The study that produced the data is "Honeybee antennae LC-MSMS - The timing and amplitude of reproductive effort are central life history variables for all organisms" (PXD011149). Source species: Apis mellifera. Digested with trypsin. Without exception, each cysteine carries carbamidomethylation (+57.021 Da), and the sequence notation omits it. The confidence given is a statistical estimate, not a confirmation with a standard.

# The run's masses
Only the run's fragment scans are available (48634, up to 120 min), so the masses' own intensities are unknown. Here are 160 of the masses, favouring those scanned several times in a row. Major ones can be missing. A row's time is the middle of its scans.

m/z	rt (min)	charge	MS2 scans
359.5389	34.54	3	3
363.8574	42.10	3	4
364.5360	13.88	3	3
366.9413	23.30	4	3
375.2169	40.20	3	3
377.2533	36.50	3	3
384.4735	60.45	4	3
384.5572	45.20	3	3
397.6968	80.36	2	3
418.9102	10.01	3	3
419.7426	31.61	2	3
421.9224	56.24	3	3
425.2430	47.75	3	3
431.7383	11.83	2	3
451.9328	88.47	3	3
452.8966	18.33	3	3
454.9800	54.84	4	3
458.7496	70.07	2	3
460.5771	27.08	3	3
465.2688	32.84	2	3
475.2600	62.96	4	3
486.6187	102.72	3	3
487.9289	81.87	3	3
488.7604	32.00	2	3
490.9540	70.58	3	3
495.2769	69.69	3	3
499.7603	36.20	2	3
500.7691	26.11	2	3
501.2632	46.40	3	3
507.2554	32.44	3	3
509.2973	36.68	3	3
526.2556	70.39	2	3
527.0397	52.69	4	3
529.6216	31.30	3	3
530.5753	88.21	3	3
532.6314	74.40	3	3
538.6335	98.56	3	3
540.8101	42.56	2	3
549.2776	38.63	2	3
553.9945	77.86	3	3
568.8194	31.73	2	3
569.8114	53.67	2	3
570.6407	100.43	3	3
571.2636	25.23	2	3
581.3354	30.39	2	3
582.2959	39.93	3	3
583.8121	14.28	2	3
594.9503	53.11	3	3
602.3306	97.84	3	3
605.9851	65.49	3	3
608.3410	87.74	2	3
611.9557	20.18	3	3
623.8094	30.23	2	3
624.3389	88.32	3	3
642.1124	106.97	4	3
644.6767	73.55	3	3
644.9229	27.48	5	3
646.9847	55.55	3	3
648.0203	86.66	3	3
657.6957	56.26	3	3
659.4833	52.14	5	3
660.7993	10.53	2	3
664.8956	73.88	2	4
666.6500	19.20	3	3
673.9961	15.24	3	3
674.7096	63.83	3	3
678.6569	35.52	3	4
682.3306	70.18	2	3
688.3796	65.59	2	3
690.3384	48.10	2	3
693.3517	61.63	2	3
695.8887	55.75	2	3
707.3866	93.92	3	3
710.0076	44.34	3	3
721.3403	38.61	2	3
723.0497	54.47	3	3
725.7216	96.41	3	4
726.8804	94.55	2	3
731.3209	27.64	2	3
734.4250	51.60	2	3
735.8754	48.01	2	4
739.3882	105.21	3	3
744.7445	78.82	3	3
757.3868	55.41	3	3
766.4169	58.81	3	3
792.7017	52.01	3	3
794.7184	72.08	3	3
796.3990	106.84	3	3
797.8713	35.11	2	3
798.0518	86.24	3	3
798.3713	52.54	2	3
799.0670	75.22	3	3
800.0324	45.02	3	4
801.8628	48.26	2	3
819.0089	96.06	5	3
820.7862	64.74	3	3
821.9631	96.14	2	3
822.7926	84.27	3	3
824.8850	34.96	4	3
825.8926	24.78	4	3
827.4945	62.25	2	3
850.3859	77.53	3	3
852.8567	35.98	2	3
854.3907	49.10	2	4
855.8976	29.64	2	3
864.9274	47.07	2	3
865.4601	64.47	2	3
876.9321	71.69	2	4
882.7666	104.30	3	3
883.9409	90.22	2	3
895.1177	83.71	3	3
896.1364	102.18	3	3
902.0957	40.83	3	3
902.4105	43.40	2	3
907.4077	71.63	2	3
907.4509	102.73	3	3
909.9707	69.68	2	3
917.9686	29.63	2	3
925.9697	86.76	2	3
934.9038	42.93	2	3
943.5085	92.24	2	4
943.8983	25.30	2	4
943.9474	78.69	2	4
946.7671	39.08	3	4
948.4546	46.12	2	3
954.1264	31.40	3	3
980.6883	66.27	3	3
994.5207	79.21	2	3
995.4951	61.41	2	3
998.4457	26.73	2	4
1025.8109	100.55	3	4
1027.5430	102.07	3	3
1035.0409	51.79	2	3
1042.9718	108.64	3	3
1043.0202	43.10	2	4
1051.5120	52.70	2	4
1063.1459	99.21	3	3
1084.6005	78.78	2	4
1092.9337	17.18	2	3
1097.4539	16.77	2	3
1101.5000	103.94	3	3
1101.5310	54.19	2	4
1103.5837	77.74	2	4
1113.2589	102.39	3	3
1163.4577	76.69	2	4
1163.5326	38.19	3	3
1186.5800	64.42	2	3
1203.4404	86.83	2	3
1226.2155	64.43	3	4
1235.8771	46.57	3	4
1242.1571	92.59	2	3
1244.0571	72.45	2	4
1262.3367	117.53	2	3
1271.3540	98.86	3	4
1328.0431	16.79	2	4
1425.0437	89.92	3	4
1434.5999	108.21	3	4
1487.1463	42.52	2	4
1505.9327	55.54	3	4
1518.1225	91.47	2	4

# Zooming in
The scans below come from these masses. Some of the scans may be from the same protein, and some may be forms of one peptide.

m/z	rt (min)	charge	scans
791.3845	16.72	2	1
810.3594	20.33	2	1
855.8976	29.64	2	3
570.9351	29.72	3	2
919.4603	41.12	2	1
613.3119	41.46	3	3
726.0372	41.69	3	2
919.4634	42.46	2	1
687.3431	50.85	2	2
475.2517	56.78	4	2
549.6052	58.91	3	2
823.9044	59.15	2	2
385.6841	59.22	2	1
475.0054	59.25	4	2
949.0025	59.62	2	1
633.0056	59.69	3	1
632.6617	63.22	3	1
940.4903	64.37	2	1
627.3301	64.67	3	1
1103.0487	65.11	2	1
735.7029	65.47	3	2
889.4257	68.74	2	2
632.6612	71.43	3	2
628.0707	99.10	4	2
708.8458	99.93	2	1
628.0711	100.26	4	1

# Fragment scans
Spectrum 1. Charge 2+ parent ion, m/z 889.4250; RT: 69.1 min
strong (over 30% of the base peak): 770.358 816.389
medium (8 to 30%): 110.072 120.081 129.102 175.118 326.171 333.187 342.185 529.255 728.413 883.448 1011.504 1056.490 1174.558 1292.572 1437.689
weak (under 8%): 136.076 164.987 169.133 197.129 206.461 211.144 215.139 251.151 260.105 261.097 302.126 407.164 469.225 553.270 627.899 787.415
Fragment matches:
120.081,imm. F
136.076,imm. Y
175.118,y1
211.144,int PI
326.171,int PID
342.185,b3
529.255,y4
770.358,y7
883.448,y8
1011.504,y9
1174.558,y10
Sequence: MPIDFYQLPGSPPCR
Posterior probability: 0.99
Next best: none
Protein: Glutathione S-transferase D1 isoform X1 (409490, A0A7M7GUY7)

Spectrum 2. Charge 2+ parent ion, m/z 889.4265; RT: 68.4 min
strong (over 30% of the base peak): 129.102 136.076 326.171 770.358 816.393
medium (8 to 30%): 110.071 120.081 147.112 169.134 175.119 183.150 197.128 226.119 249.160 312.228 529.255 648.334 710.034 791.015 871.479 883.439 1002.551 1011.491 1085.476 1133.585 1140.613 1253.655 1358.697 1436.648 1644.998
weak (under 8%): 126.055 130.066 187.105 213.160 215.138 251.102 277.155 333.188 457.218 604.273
The same precursor as scan 1. Recurring here: that scan's y1, y4, y7, y8 and y9.
Fragment matches:
120.081,imm. F
136.076,imm. Y
175.119,y1
326.171,int PID
457.218,b4
529.255,y4
604.273,b5
770.358,y7
883.439,y8
1011.491,y9
1436.648,y12
Sequence: MPIDFYQLPGSPPCR
Posterior probability: 0.99
Next best: none
Protein: Glutathione S-transferase D1 isoform X1 (409490, A0A7M7GUY7)

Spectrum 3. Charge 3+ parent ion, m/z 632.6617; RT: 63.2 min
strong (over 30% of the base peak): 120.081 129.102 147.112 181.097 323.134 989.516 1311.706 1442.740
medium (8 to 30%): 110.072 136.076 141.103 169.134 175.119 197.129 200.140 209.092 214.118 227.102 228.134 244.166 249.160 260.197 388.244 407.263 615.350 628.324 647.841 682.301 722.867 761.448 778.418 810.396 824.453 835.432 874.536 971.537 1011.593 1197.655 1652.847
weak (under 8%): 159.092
Fragment matches:
110.072,imm. H
120.081,imm. F
129.102,y1-18
147.112,y1
260.197,y2
407.263,y3
615.350,y5-18
647.841,y11-17^2
761.448,y6
874.536,y7
1011.593,y8
1197.655,y10
1311.706,y11
Sequence: [Gln->pyro-Glu]-QVNLM[Oxidation]NGEHLKPEFLK
Posterior probability: 0.99
Next best: none
Protein: Glutathione S-transferase D1 isoform X1 (409490, A0A7M7GUY7)

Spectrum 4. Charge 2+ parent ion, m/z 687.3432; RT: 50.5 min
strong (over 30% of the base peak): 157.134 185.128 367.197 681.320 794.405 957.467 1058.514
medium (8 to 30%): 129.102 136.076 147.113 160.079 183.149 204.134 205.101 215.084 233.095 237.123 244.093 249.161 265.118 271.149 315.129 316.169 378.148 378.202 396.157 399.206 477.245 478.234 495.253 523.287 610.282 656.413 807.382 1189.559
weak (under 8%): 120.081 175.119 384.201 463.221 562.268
Fragment matches:
129.102,y1-18
136.076,imm. Y
147.113,y1
157.134,a2
185.128,b2
204.134,y2
205.101,int MT-28
215.084,int MT-18
233.095,int MT
237.123,int TY-28
244.093,int DQ
265.118,int TY
315.129,int ADQ
316.169,b3
367.197,y3
378.148,int MTY-18
378.202,int TYL
396.157,int MTY
399.206,b4-18
463.221,int YLAD
477.245,y4-18
478.234,y4-17
495.253,y4
562.268,b5-18
610.282,y5
681.320,y6
794.405,y7
957.467,y8
1058.514,y9
1189.559,y10
Sequence: AIMTYLADQYGK
Posterior probability: 0.99
Next best: none
Protein: Glutathione S-transferase D1 isoform X1 (409490, A0A7M7GUY7)

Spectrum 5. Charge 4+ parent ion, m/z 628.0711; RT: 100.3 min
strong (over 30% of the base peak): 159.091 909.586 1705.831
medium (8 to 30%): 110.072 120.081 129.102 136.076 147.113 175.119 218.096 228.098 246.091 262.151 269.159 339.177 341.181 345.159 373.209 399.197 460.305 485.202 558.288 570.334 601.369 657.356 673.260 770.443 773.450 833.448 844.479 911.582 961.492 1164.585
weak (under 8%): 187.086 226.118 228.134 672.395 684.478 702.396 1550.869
Fragment matches:
110.072,imm. H
120.081,imm. F
159.091,imm. W
175.119,y1
228.134,b2
262.151,y2
1164.585,y9
1705.831,y14
Sequence: INPQHTIPTIDDNGFRLWESR
Posterior probability: 0.90
Next best: none
Protein: Glutathione S-transferase D1 isoform X1 (409490, A0A7M7GUY7)

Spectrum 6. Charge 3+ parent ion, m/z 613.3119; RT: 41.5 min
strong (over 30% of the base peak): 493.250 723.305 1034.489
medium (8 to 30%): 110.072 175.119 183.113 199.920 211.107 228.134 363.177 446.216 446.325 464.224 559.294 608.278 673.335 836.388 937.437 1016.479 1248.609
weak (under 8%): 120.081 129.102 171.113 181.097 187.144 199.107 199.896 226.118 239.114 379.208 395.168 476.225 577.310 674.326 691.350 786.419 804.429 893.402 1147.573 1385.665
Against scan 5, the neutral mass is about 671.34 Da lighter. Recurring here: that scan's b2 and y1. Moved by the same mass: that scan's y9 to 493.250 (y4 here), y14 to 1034.489 (y9 here).
Fragment matches:
110.072,imm. H
120.081,imm. F
171.113,int PT-28
175.119,y1
181.097,int PT-18
199.107,int PT
211.107,b2-17
226.118,int PQ
228.134,b2
239.114,int HT
363.177,int PQH
379.208,y3
464.224,int PQHT
476.225,y4-17
493.250,y4
577.310,int PQHTI
608.278,y5
673.335,b12^2
674.326,b6-17
691.350,b6
723.305,y6
786.419,b7-18
804.429,b7
836.388,y7
937.437,y8
1016.479,y9-18
1034.489,y9
1147.573,y10
1248.609,y11
Sequence: INPQHTIPTIDDNGFR
Posterior probability: 0.99
Next best: none
Protein: Glutathione S-transferase D1 isoform X1 (409490, A0A7M7GUY7)

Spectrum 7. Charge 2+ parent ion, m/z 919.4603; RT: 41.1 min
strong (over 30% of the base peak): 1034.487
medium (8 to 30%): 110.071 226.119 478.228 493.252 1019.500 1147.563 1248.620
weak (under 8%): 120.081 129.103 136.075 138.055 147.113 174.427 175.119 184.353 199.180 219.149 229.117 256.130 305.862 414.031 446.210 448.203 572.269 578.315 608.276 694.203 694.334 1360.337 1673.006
The same neutral mass as scan 6, at another charge and at about the same time. The peaks in common include that scan's y1, y4, y5, y9, y10 and y11.
Fragment matches:
110.071,imm. H
120.081,imm. F
175.119,y1
226.119,int PQ
229.117,int ID
493.252,y4
608.276,y5
1034.487,y9
1147.563,y10
1248.620,y11
Sequence: INPQHTIPTIDDNGFR
Posterior probability: 0.90
Next best: none
Protein: Glutathione S-transferase D1 isoform X1 (409490, A0A7M7GUY7)

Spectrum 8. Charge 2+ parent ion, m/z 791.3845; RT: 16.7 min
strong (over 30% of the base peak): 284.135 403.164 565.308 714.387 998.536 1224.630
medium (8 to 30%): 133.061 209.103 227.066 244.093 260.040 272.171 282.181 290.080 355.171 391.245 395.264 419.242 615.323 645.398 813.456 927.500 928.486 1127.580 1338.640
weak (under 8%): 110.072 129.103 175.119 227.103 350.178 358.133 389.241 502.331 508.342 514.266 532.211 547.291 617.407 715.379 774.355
Fragment matches:
175.119,y1
227.066,b2-17
227.103,int PE
244.093,b2
272.171,y2
358.133,b3
615.323,y5
714.387,y6
813.456,y7
927.500,y8
998.536,y9
1127.580,y10
1224.630,y11
Sequence: DQNPEANVVTNQPR
Posterior probability: 0.99
Next best: none
Protein: DnaJ homolog subfamily C member 5 isoform X1 (LOC724965, A0A7M7MUF5)

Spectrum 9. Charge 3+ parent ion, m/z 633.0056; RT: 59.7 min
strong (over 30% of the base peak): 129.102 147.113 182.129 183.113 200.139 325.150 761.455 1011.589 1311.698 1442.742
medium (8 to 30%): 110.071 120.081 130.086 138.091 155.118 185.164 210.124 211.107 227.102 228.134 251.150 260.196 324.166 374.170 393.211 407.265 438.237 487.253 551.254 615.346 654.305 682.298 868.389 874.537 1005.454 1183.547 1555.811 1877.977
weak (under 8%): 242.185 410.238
Relative to scan 3, this peptide measures about 1.03 Da heavier. The peaks in common include that scan's y1, y2, y3, y6, y7, y8 and y11.
Fragment matches:
110.071,imm. H
120.081,imm. F
129.102,y1-18
130.086,y1-17
147.113,y1
200.139,a2
210.124,b2-18
211.107,b2-17
227.102,int PE
228.134,b2
242.185,y2-18
251.150,int HL
260.196,y2
324.166,b3-18
325.150,b3-17
374.170,int PEF
407.265,y3
438.237,b4-17
487.253,int PEFL
615.346,y5-18
761.455,y6
868.389,b8-18
874.537,y7
1005.454,b9-18
1011.589,y8
1311.698,y11
1442.742,y12
1555.811,y13
Sequence: QVNLMNGEHLKPEFLK
Posterior probability: 0.99
Next best: none
Protein: Glutathione S-transferase D1 isoform X1 (409490, A0A7M7GUY7)

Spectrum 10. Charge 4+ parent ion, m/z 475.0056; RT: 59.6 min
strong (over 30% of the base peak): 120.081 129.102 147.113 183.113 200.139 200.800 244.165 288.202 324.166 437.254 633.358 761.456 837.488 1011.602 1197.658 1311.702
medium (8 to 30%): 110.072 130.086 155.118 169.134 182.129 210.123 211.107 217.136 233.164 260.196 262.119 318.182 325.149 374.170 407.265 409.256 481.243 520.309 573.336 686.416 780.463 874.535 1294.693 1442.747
Same neutral mass as scan 9, at another charge and at about the same time. The peaks in common include that scan's y1, y2, y3, y6, y7, y8, y11 and y12.
Fragment matches:
110.072,imm. H
120.081,imm. F
129.102,y1-18
130.086,y1-17
147.113,y1
200.139,a2
210.123,b2-18
211.107,b2-17
260.196,y2
324.166,b3-18
325.149,b3-17
374.170,int PEF
407.265,y3
437.254,b4-18
633.358,y5
761.456,y6
874.535,y7
1011.602,y8
1197.658,y10
1294.693,y11-17
1311.702,y11
1442.747,y12
Sequence: QVNLMNGEHLKPEFLK
Posterior probability: 0.99
Next best: none
Protein: Glutathione S-transferase D1 isoform X1 (409490, A0A7M7GUY7)

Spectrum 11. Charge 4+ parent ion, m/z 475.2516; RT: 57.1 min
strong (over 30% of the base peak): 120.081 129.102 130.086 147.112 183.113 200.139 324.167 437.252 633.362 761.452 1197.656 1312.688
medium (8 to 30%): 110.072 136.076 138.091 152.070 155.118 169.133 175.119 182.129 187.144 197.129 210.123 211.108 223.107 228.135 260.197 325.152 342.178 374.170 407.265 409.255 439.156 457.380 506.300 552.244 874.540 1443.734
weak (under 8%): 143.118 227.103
Relative to scan 9, this peptide measures about 0.98 Da heavier. Recurring here: scan 9's b2, y1, y2, y3, y6 and y7. Shifted by that mass: scan 9's y11 to 1312.688, y12 to 1443.734.
Fragment matches:
110.072,imm. H
120.081,imm. F
129.102,y1-18
130.086,y1-17
147.112,y1
200.139,a2
210.123,b2-18
211.108,b2-17
227.103,int PE
228.135,b2
260.197,y2
324.167,b3-18
325.152,b3-17
342.178,b3
374.170,int PEF
407.265,y3
437.252,b4-18
439.156,int N[Deamidated]GEH
506.300,y8^2
633.362,y5
761.452,y6
874.540,y7
1197.656,y10
1312.688,y11
1443.734,y12
Sequence: QVNLMN[Deamidated]GEHLKPEFLK
Posterior probability: 0.90
Next best: none
Protein: Glutathione S-transferase D1 isoform X1 (409490, A0A7M7GUY7)

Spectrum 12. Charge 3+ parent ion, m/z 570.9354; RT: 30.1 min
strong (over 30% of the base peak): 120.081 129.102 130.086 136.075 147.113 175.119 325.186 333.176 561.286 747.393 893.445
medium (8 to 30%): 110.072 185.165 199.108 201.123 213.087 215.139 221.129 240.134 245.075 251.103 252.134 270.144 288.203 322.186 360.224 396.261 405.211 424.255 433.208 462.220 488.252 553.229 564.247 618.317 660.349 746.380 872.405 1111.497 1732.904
Fragment matches:
129.102,y1-18
130.086,y1-17
136.075,imm. Y
147.113,y1
199.108,b2
252.134,b3-18
270.144,b3
333.176,y3
405.211,a4
433.208,b4
462.220,y4
561.286,y5
564.247,b5
660.349,y6
747.393,y7
Sequence: PTAYMPDSTSVVEGEK
Posterior probability: 0.99
Next best: none
Protein: Basigin (LOC726060, A0A7M7IUP5)

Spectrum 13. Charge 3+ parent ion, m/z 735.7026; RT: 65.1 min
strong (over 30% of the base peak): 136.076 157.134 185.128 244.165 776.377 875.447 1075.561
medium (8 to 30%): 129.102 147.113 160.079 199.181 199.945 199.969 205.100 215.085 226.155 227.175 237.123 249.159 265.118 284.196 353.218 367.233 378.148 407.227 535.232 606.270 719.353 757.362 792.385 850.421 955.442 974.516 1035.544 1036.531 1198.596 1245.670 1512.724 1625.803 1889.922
Compared with scan 4, this peptide measures about 831.41 Da heavier. The peaks in common include that scan's b2 and y1. Moved by the same mass: that scan's y2 to 1035.544 (y9 here), y3 to 1198.596 (y10 here), y6 to 1512.724 (y13 here), y7 to 1625.803 (y14 here), y9 to 1889.922 (y16 here).
Fragment matches:
129.102,y1-18
136.076,imm. Y
147.113,y1
157.134,a2
185.128,b2
226.155,y2-18
237.123,int TY-28
244.165,y2
265.118,int TY
407.227,y3
719.353,y6-17
850.421,y7
1035.544,y9
1198.596,y10
1512.724,y13
1625.803,y14
1889.922,y16
Sequence: AIMTYLADQYGKNDTLYPK
Posterior probability: 0.99
Next best: none
Protein: Glutathione S-transferase D1 isoform X1 (409490, A0A7M7GUY7)
Further peaks fit a co-eluting peptide: ILGLTVVGIAGSDEK/2 at m/z 736.42, with b2 227.175, b3 284.196, y5 535.232, y6 606.270, y8 776.377, y9 875.447, y10 974.516, y11 1075.561, y13 1245.670

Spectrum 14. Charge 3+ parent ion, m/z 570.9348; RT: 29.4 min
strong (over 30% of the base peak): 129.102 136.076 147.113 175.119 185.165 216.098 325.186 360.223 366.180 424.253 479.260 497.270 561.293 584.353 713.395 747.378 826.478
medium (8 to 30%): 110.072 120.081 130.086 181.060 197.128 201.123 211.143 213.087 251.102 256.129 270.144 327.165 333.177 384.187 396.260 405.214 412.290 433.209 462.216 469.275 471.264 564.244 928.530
The same precursor as scan 12. Shared peaks include that scan's b3, b4, b5, y1, y3, y4, y5 and y7.
Fragment matches:
129.102,y1-18
130.086,y1-17
136.076,imm. Y
147.113,y1
270.144,b3
333.177,y3
405.214,a4
433.209,b4
462.216,y4
561.293,y5
564.244,b5
747.378,y7
Sequence: PTAYMPDSTSVVEGEK
Posterior probability: 0.99
Next best: none
Protein: Basigin (LOC726060, A0A7M7IUP5)

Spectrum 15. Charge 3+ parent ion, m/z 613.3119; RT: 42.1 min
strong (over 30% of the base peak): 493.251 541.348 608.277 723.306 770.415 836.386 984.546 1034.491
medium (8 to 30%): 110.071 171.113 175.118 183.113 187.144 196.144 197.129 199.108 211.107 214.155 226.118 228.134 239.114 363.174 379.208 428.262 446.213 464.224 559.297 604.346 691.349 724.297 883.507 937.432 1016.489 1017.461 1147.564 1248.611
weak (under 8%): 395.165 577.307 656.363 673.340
Same precursor as scan 6. Recurring here: scan 6's y4, y5, y6, y7, y8, y9, y10 and y11.
Fragment matches:
110.071,imm. H
171.113,int PT-28
175.118,y1
199.108,int PT
211.107,b2-17
226.118,int PQ
228.134,b2
239.114,int HT
363.174,int PQH
379.208,y3
464.224,int PQHT
493.251,y4
577.307,int PQHTI
608.277,y5
673.340,b12^2
691.349,b6
723.306,y6
836.386,y7
937.432,y8
1016.489,y9-18
1017.461,y9-17
1034.491,y9
1147.564,y10
1248.611,y11
Sequence: INPQHTIPTIDDNGFR
Posterior probability: 0.99
Next best: none
Protein: Glutathione S-transferase D1 isoform X1 (409490, A0A7M7GUY7)

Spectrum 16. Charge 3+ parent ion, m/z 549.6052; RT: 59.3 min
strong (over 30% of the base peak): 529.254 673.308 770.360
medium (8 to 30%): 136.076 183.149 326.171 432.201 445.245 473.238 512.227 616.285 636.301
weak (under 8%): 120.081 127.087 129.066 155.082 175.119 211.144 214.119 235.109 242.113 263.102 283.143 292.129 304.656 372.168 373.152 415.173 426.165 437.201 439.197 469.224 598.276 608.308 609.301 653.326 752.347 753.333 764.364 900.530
Compared with scan 1, this peptide measures about 131.04 Da lighter. Shared peaks include scan 1's y1, y4 and y7. Moved by the same mass: that scan's b3 to 211.144 (b2 here).
Fragment matches:
120.081,imm. F
127.087,int PG-28
136.076,imm. Y
155.082,int PG
175.119,y1
183.149,a2
211.144,b2
235.109,int DF-28
242.113,int PGS
263.102,int DF
292.129,int YQ
326.171,b3
415.173,y3-17
426.165,int DFY
432.201,y3
439.197,int FYQ
445.245,a4
473.238,b4
512.227,y4-17
529.254,y4
598.276,y5-18
608.308,a5
616.285,y5
636.301,b5
673.308,y6
752.347,y7-18
753.333,y7-17
764.364,b6
770.360,y7
Sequence: PIDFYQLPGSPPCR
Posterior probability: 0.99
Next best: none
Protein: Glutathione S-transferase D1 isoform X1 (409490, A0A7M7GUY7)

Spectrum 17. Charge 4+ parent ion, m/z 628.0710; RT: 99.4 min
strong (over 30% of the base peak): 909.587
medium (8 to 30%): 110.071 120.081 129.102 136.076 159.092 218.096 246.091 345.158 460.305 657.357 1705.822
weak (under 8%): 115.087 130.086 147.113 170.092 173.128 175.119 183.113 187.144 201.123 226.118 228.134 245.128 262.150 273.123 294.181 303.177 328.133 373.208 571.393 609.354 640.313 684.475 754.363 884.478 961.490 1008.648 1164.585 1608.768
The same precursor as scan 5. The peaks in common include that scan's b2, y1, y2, y9 and y14.
Fragment matches:
110.071,imm. H
120.081,imm. F
159.092,imm. W
175.119,y1
228.134,b2
262.150,y2
640.313,y10^2
754.363,y12^2
1164.585,y9
1608.768,y13
1705.822,y14
Sequence: INPQHTIPTIDDNGFRLWESR
Posterior probability: 0.90
Next best: none
Protein: Glutathione S-transferase D1 isoform X1 (409490, A0A7M7GUY7)

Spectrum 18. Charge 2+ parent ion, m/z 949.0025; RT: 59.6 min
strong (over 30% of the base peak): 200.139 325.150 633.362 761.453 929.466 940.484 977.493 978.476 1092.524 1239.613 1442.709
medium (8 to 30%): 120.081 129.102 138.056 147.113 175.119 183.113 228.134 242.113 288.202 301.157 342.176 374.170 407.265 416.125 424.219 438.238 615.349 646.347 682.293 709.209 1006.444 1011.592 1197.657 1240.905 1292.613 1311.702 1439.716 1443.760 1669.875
The same neutral mass as scan 10, in a different charge state and at about the same time. The peaks in common include that scan's y1, y3, y5, y6, y8, y10 and y11.
Fragment matches:
120.081,imm. F
129.102,y1-18
147.113,y1
200.139,a2
228.134,b2
325.150,b3-17
342.176,b3
374.170,int PEF
407.265,y3
438.238,b4-17
615.349,y5-18
633.362,y5
761.453,y6
940.484,parent-17^2
1006.444,b9-17
1011.592,y8
1197.657,y10
1311.702,y11
1669.875,y14
Sequence: QVNLMNGEHLKPEFLK
Posterior probability: 0.99
Next best: none
Protein: Glutathione S-transferase D1 isoform X1 (409490, A0A7M7GUY7)
Further peaks fit a co-eluting peptide: TIPGSTVFYPADAVATER/2 at m/z 947.98, with y1 175.119, y6 646.347, y9 929.466, y10 1092.524, y13 1439.716

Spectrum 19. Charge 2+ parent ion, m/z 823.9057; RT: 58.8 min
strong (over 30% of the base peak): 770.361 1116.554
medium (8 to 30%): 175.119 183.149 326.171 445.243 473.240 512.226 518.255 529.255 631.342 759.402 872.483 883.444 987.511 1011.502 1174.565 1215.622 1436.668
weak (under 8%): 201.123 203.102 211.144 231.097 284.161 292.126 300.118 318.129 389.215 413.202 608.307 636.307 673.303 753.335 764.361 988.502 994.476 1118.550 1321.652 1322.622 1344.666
Same neutral mass as scan 16, in a different charge state and at about the same time. Shared peaks include scan 16's b3, b4, b5, b6, y1, y4, y6 and y7.
Fragment matches:
175.119,y1
183.149,a2
211.144,b2
292.126,int YQ
326.171,b3
445.243,a4
473.240,b4
512.226,y4-17
529.255,y4
608.307,a5
636.307,b5
673.303,y6
753.335,y7-17
764.361,b6
770.361,y7
883.444,y8
994.476,y9-17
1011.502,y9
1118.550,b10
1174.565,y10
1436.668,y12
Sequence: PIDFYQLPGSPPCR
Posterior probability: 0.99
Next best: none
Protein: Glutathione S-transferase D1 isoform X1 (409490, A0A7M7GUY7)

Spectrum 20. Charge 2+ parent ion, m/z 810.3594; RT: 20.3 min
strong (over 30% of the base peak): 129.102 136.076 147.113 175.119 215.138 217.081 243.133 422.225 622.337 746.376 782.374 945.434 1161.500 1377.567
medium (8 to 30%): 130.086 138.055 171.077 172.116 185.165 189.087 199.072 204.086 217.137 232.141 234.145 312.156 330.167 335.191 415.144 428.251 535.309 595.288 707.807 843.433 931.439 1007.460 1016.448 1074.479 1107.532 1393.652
Fragment matches:
129.102,y1-18
130.086,y1-17
136.076,imm. Y
147.113,y1
171.077,int ST-18
189.087,int ST
199.072,int ES-18
215.138,a2
217.081,int ES
234.145,y2
243.133,b2
312.156,b3-18
330.167,b3
335.191,y3
422.225,y4
535.309,y5
622.337,y6
782.374,y7
945.434,y8
1074.479,y9
1161.500,y10
1377.567,y12
Sequence: LESESEYCSISTSK
Posterior probability: 0.99
Next best: none
Protein: Myoneurin (LOC725494, A0A7M7G830)

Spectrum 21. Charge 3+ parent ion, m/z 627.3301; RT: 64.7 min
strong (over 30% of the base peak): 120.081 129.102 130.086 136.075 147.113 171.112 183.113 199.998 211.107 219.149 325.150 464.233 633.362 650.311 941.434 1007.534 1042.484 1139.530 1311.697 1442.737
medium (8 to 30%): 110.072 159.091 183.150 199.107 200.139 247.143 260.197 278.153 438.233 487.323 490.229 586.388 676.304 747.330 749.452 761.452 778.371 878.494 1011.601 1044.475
Against scan 3, this peptide measures about 15.99 Da lighter. The peaks in common include scan 3's y1, y2, y6, y8 and y11.
Fragment matches:
110.072,imm. H
120.081,imm. F
129.102,y1-18
130.086,y1-17
147.113,y1
183.113,a2
211.107,b2
260.197,y2
325.150,b3
438.233,b4
633.362,y5
761.452,y6
1011.601,y8
1311.697,y11
1442.737,y12
Sequence: [Gln->pyro-Glu]-QVNLMNGEHLKPEFLK
Posterior probability: 0.99
Next best: none
Protein: Glutathione S-transferase D1 isoform X1 (409490, A0A7M7GUY7)

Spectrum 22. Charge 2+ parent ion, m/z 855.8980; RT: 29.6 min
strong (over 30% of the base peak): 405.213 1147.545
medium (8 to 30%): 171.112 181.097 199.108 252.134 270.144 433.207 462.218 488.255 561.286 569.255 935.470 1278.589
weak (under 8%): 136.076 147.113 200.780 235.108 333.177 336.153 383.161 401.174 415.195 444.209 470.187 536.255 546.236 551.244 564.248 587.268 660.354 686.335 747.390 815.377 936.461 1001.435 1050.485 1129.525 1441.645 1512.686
Same neutral mass as scan 14, in a different charge state and at about the same time. The peaks in common include scan 14's b3, b4, b5, y1, y3, y4, y5 and y7.
Fragment matches:
136.076,imm. Y
147.113,y1
171.112,a2
181.097,b2-18
199.108,b2
235.108,int AY
252.134,b3-18
270.144,b3
333.177,y3
336.153,int TAY
405.213,a4
415.195,b4-18
433.207,b4
444.209,y4-18
462.218,y4
536.255,a5
546.236,b5-18
561.286,y5
564.248,b5
587.268,int PDSTSV
660.354,y6
747.390,y7
935.470,y9
1050.485,y10
1129.525,y11-18
1147.545,y11
1278.589,y12
1441.645,y13
1512.686,y14
Sequence: PTAYMPDSTSVVEGEK
Posterior probability: 0.99
Next best: none
Protein: Basigin (LOC726060, A0A7M7IUP5)

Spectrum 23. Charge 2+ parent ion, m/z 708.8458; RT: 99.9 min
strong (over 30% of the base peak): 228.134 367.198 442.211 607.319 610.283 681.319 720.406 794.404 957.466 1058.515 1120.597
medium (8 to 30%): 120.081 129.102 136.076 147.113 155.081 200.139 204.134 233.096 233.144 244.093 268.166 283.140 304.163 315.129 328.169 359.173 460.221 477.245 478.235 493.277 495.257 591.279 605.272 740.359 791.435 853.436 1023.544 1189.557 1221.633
Compared with scan 4, the neutral mass is about 43.01 Da heavier. The peaks in common include that scan's y3, y4, y5, y6, y7, y8, y9 and y10. Moved by the same mass: scan 4's b2 to 228.134, b3 to 359.173.
Fragment matches:
129.102,y1-18
136.076,imm. Y
147.113,y1
200.139,a2
204.134,y2
228.134,b2
233.096,int MT
244.093,int DQ
315.129,int ADQ
359.173,b3
367.198,y3
442.211,b4-18
460.221,b4
477.245,y4-18
495.257,y4
605.272,b5-18
610.283,y5
681.319,y6
794.404,y7
957.466,y8
1058.515,y9
1189.557,y10
Sequence: [Carbamyl]-AIMTYLADQYGK
Posterior probability: 0.90
Next best: none
Protein: Glutathione S-transferase D1 isoform X1 (409490, A0A7M7GUY7)

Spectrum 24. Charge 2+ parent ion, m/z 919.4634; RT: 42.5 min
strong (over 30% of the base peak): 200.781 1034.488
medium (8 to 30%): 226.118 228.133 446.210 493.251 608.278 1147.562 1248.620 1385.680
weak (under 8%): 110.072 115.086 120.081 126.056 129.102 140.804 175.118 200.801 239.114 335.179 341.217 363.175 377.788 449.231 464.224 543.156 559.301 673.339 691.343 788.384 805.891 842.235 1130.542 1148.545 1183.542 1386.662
Same neutral mass as scan 6, in a different charge state. Shared peaks include that scan's b6, b12^2, y1, y4, y5, y9, y10 and y11.
Fragment matches:
110.072,imm. H
120.081,imm. F
175.118,y1
226.118,int PQ
228.133,b2
239.114,int HT
363.175,int PQH
464.224,int PQHT
493.251,y4
608.278,y5
673.339,b12^2
691.343,b6
805.891,y14^2
1034.488,y9
1130.542,y10-17
1147.562,y10
1248.620,y11
1385.680,y12
Sequence: INPQHTIPTIDDNGFR
Posterior probability: 0.99
Next best: none
Protein: Glutathione S-transferase D1 isoform X1 (409490, A0A7M7GUY7)

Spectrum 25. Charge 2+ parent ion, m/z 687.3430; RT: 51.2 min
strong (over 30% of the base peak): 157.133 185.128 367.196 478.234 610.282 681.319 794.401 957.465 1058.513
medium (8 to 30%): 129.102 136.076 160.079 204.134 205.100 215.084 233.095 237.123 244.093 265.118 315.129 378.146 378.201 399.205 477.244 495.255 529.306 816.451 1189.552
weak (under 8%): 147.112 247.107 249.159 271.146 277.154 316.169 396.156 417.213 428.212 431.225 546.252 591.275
Same precursor as scan 4. Shared peaks include that scan's y3, y4, y5, y6, y7, y8, y9 and y10.
Fragment matches:
129.102,y1-18
136.076,imm. Y
147.112,y1
157.133,a2
185.128,b2
204.134,y2
205.100,int MT-28
215.084,int MT-18
233.095,int MT
237.123,int TY-28
244.093,int DQ
247.107,int TY-18
249.159,int YL-28
265.118,int TY
277.154,int YL
315.129,int ADQ
316.169,b3
367.196,y3
378.146,int MTY-18
378.201,int TYL
396.156,int MTY
399.205,b4-18
417.213,b4
428.212,int LADQ
477.244,y4-18
478.234,y4-17
495.255,y4
610.282,y5
681.319,y6
794.401,y7
957.465,y8
1058.513,y9
1189.552,y10
Sequence: AIMTYLADQYGK
Posterior probability: 0.99
Next best: none
Protein: Glutathione S-transferase D1 isoform X1 (409490, A0A7M7GUY7)

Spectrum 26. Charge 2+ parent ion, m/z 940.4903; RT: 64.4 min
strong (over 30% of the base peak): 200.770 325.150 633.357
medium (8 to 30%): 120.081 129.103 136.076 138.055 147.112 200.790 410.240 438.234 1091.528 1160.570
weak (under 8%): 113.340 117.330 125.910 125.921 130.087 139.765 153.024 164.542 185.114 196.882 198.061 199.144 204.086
Same neutral mass as scan 21, in a different charge state and at about the same time. Shared peaks include that scan's b3, b4, y1 and y5.
Fragment matches:
120.081,imm. F
129.103,y1-18
130.087,y1-17
147.112,y1
325.150,b3
410.240,a4
438.234,b4
633.357,y5
Sequence: [Gln->pyro-Glu]-QVNLMNGEHLKPEFLK
Posterior probability: 0.90
Next best: none
Protein: Glutathione S-transferase D1 isoform X1 (409490, A0A7M7GUY7)

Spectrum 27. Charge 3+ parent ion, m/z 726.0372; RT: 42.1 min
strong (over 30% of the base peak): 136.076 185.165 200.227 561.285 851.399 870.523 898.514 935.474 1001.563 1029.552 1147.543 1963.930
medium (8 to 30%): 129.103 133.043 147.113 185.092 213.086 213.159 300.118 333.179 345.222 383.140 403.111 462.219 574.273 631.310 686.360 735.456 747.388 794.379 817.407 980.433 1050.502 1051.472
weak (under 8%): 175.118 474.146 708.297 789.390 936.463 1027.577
Against scan 12, this peptide measures about 465.31 Da heavier. The peaks in common include scan 12's y1, y3, y4, y5 and y7. Shifted by that mass: that scan's b3 to 735.456 (b7 here), b4 to 898.514 (b8 here), b5 to 1029.552 (b9 here).
Fragment matches:
129.103,y1-18
136.076,imm. Y
147.113,y1
185.092,int PD-28
185.165,a2
213.086,int PD
213.159,b2
300.118,int PDS
333.179,y3
462.219,y4
561.285,y5
574.273,y11^2
686.360,int PRPTAY
735.456,b7
747.388,y7
870.523,a8
898.514,b8
935.474,y9
1001.563,a9
1029.552,b9
1050.502,y10
1147.543,y11
1963.930,y18
Sequence: IVPRPTAYMPDSTSVVEGEK
Posterior probability: 0.99
Next best: none
Protein: Basigin (LOC726060, A0A7M7IUP5)

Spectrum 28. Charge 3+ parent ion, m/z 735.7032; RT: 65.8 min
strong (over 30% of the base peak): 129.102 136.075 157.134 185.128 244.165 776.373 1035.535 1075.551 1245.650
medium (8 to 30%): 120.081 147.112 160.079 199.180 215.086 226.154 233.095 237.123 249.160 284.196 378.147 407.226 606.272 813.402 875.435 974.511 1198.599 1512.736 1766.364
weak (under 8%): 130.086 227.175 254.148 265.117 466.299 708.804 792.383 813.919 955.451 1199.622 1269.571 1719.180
Same precursor as scan 13. Shared peaks include scan 13's b2, y1, y2, y3, y9, y10 and y13.
Fragment matches:
129.102,y1-18
130.086,y1-17
136.075,imm. Y
147.112,y1
157.134,a2
185.128,b2
215.086,int MT-18
226.154,y2-18
233.095,int MT
237.123,int TY-28
244.165,y2
265.117,int TY
407.226,y3
813.402,y14^2
1035.535,y9
1198.599,y10
1512.736,y13
Sequence: AIMTYLADQYGKNDTLYPK
Posterior probability: 0.90
Next best: none
Protein: Glutathione S-transferase D1 isoform X1 (409490, A0A7M7GUY7)

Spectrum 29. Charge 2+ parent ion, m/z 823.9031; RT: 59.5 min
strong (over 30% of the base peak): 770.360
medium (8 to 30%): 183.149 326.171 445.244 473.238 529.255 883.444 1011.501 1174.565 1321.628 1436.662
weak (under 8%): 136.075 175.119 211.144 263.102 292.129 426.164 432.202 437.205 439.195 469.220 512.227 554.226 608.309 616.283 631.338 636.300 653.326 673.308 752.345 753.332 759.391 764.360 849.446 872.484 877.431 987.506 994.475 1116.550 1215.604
Same neutral mass as scan 16, at another charge and at about the same time. Shared peaks include scan 16's b5, b6, y1, y3, y4, y5, y6 and y7.
Fragment matches:
136.075,imm. Y
175.119,y1
183.149,a2
211.144,b2
263.102,int DF
292.129,int YQ
326.171,b3
426.164,int DFY
432.202,y3
439.195,int FYQ
445.244,a4
473.238,b4
512.227,y4-17
529.255,y4
554.226,int DFYQ
608.309,a5
616.283,y5
636.300,b5
673.308,y6
752.345,y7-18
753.332,y7-17
764.360,b6
770.360,y7
883.444,y8
994.475,y9-17
1011.501,y9
1174.565,y10
1215.604,b11
1321.628,y11
1436.662,y12
Sequence: PIDFYQLPGSPPCR
Posterior probability: 0.99
Next best: none
Protein: Glutathione S-transferase D1 isoform X1 (409490, A0A7M7GUY7)

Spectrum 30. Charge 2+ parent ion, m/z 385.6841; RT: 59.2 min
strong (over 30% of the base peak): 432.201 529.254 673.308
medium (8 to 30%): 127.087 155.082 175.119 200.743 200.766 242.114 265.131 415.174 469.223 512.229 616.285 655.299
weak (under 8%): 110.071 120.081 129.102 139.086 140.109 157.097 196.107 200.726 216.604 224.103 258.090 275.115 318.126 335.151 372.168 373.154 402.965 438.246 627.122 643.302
Against scan 29, the neutral mass is about 876.44 Da lighter. The peaks in common include scan 29's y1, y3, y4, y5 and y6.
Fragment matches:
127.087,a2
155.082,b2
175.119,y1
224.103,b3-18
242.114,b3
258.090,int PC
265.131,y4^2
318.126,y2-17
335.151,y2
415.174,y3-17
432.201,y3
512.229,y4-17
529.254,y4
616.285,y5
655.299,y6-18
673.308,y6
Sequence: PGSPPCR
Posterior probability: 0.99
Next best: none
Protein: Glutathione S-transferase D1 isoform X1 (409490, A0A7M7GUY7)

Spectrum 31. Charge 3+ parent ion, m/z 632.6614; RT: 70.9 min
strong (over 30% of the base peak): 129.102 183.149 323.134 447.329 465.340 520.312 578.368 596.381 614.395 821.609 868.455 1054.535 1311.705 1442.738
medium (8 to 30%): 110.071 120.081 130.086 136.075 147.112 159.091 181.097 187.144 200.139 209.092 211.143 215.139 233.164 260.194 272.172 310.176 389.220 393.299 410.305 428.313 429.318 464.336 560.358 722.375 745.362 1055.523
Same precursor as scan 3, but 8 min later. Shared peaks include scan 3's y1, y2 and y11.
Fragment matches:
110.071,imm. H
120.081,imm. F
129.102,y1-18
130.086,y1-17
147.112,y1
260.194,y2
745.362,b13^2
1311.705,y11
Sequence: [Gln->pyro-Glu]-QVNLM[Oxidation]NGEHLKPEFLK
Posterior probability: 0.90
Next best: none
Protein: Glutathione S-transferase D1 isoform X1 (409490, A0A7M7GUY7)

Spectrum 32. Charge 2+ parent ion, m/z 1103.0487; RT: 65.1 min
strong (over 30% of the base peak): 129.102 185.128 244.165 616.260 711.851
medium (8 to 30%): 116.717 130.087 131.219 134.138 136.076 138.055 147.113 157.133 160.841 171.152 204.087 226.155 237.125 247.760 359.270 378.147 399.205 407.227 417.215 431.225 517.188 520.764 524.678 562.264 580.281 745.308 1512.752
The same neutral mass as scan 13, at another charge and at about the same time. Shared peaks include scan 13's b2, y1, y2, y3 and y13.
Fragment matches:
129.102,y1-18
130.087,y1-17
136.076,imm. Y
147.113,y1
157.133,a2
185.128,b2
226.155,y2-18
244.165,y2
399.205,b4-18
407.227,y3
417.215,b4
562.264,b5-18
580.281,b5
1512.752,y13
Sequence: AIMTYLADQYGKNDTLYPK
Posterior probability: 0.90
Next best: none
Protein: Glutathione S-transferase D1 isoform X1 (409490, A0A7M7GUY7)

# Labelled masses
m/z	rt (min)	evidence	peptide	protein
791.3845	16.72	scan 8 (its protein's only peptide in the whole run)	DQNPEANVVTNQPR	DnaJ homolog subfamily C member 5 isoform X1 (A0A7M7MUF5) (rests on one peptide)
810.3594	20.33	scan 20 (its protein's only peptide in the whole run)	LESESEYCSISTSK	Myoneurin (A0A7M7G830) (rests on one peptide)
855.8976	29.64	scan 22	PTAYMPDSTSVVEGEK	Basigin (A0A7M7IUP5)
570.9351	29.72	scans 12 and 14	PTAYMPDSTSVVEGEK	Basigin (A0A7M7IUP5)
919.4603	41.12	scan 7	INPQHTIPTIDDNGFR	Glutathione S-transferase D1 isoform X1 (A0A7M7GUY7)
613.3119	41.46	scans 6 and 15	INPQHTIPTIDDNGFR	Glutathione S-transferase D1 isoform X1 (A0A7M7GUY7)
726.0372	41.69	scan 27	IVPRPTAYMPDSTSVVEGEK	Basigin (A0A7M7IUP5)
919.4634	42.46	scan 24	INPQHTIPTIDDNGFR	Glutathione S-transferase D1 isoform X1 (A0A7M7GUY7)
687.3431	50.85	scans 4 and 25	AIMTYLADQYGK	Glutathione S-transferase D1 isoform X1 (A0A7M7GUY7)
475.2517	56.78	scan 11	QVNLMN[Deamidated]GEHLKPEFLK	Glutathione S-transferase D1 isoform X1 (A0A7M7GUY7)
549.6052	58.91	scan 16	PIDFYQLPGSPPCR	Glutathione S-transferase D1 isoform X1 (A0A7M7GUY7)
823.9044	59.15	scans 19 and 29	PIDFYQLPGSPPCR	Glutathione S-transferase D1 isoform X1 (A0A7M7GUY7)
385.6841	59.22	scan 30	PGSPPCR	Glutathione S-transferase D1 isoform X1 (A0A7M7GUY7)
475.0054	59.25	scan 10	QVNLMNGEHLKPEFLK	Glutathione S-transferase D1 isoform X1 (A0A7M7GUY7)
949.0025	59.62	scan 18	QVNLMNGEHLKPEFLK	Glutathione S-transferase D1 isoform X1 (A0A7M7GUY7)
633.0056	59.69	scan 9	QVNLMNGEHLKPEFLK	Glutathione S-transferase D1 isoform X1 (A0A7M7GUY7)
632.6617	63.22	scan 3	[Gln->pyro-Glu]-QVNLM[Oxidation]NGEHLKPEFLK	Glutathione S-transferase D1 isoform X1 (A0A7M7GUY7)
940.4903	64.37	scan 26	[Gln->pyro-Glu]-QVNLMNGEHLKPEFLK	Glutathione S-transferase D1 isoform X1 (A0A7M7GUY7)
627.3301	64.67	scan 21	[Gln->pyro-Glu]-QVNLMNGEHLKPEFLK	Glutathione S-transferase D1 isoform X1 (A0A7M7GUY7)
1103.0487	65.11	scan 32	AIMTYLADQYGKNDTLYPK	Glutathione S-transferase D1 isoform X1 (A0A7M7GUY7)
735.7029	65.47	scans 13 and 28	AIMTYLADQYGKNDTLYPK	Glutathione S-transferase D1 isoform X1 (A0A7M7GUY7)
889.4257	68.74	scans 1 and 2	MPIDFYQLPGSPPCR	Glutathione S-transferase D1 isoform X1 (A0A7M7GUY7)
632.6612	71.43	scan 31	[Gln->pyro-Glu]-QVNLM[Oxidation]NGEHLKPEFLK	Glutathione S-transferase D1 isoform X1 (A0A7M7GUY7)
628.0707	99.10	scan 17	INPQHTIPTIDDNGFRLWESR	Glutathione S-transferase D1 isoform X1 (A0A7M7GUY7)
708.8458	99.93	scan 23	[Carbamyl]-AIMTYLADQYGK	Glutathione S-transferase D1 isoform X1 (A0A7M7GUY7)
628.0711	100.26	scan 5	INPQHTIPTIDDNGFRLWESR	Glutathione S-transferase D1 isoform X1 (A0A7M7GUY7)

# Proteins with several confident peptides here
- Scans 1, 2, 3, 4, 5, 6, 7, 9, 10, 11, 13, 15, 16, 17, 18, 19, 21, 23, 24, 25, 26, 28, 29, 30, 31 and 32: 8 peptides of Glutathione S-transferase D1 isoform X1 (409490, A0A7M7GUY7). These scans cover residues 24-38 and 55-110 of its 240 residues.
- Scans 12, 14, 22 and 27: 2 peptides of Basigin (LOC726060, A0A7M7IUP5). These scans cover residues 194-213 of its 358 residues.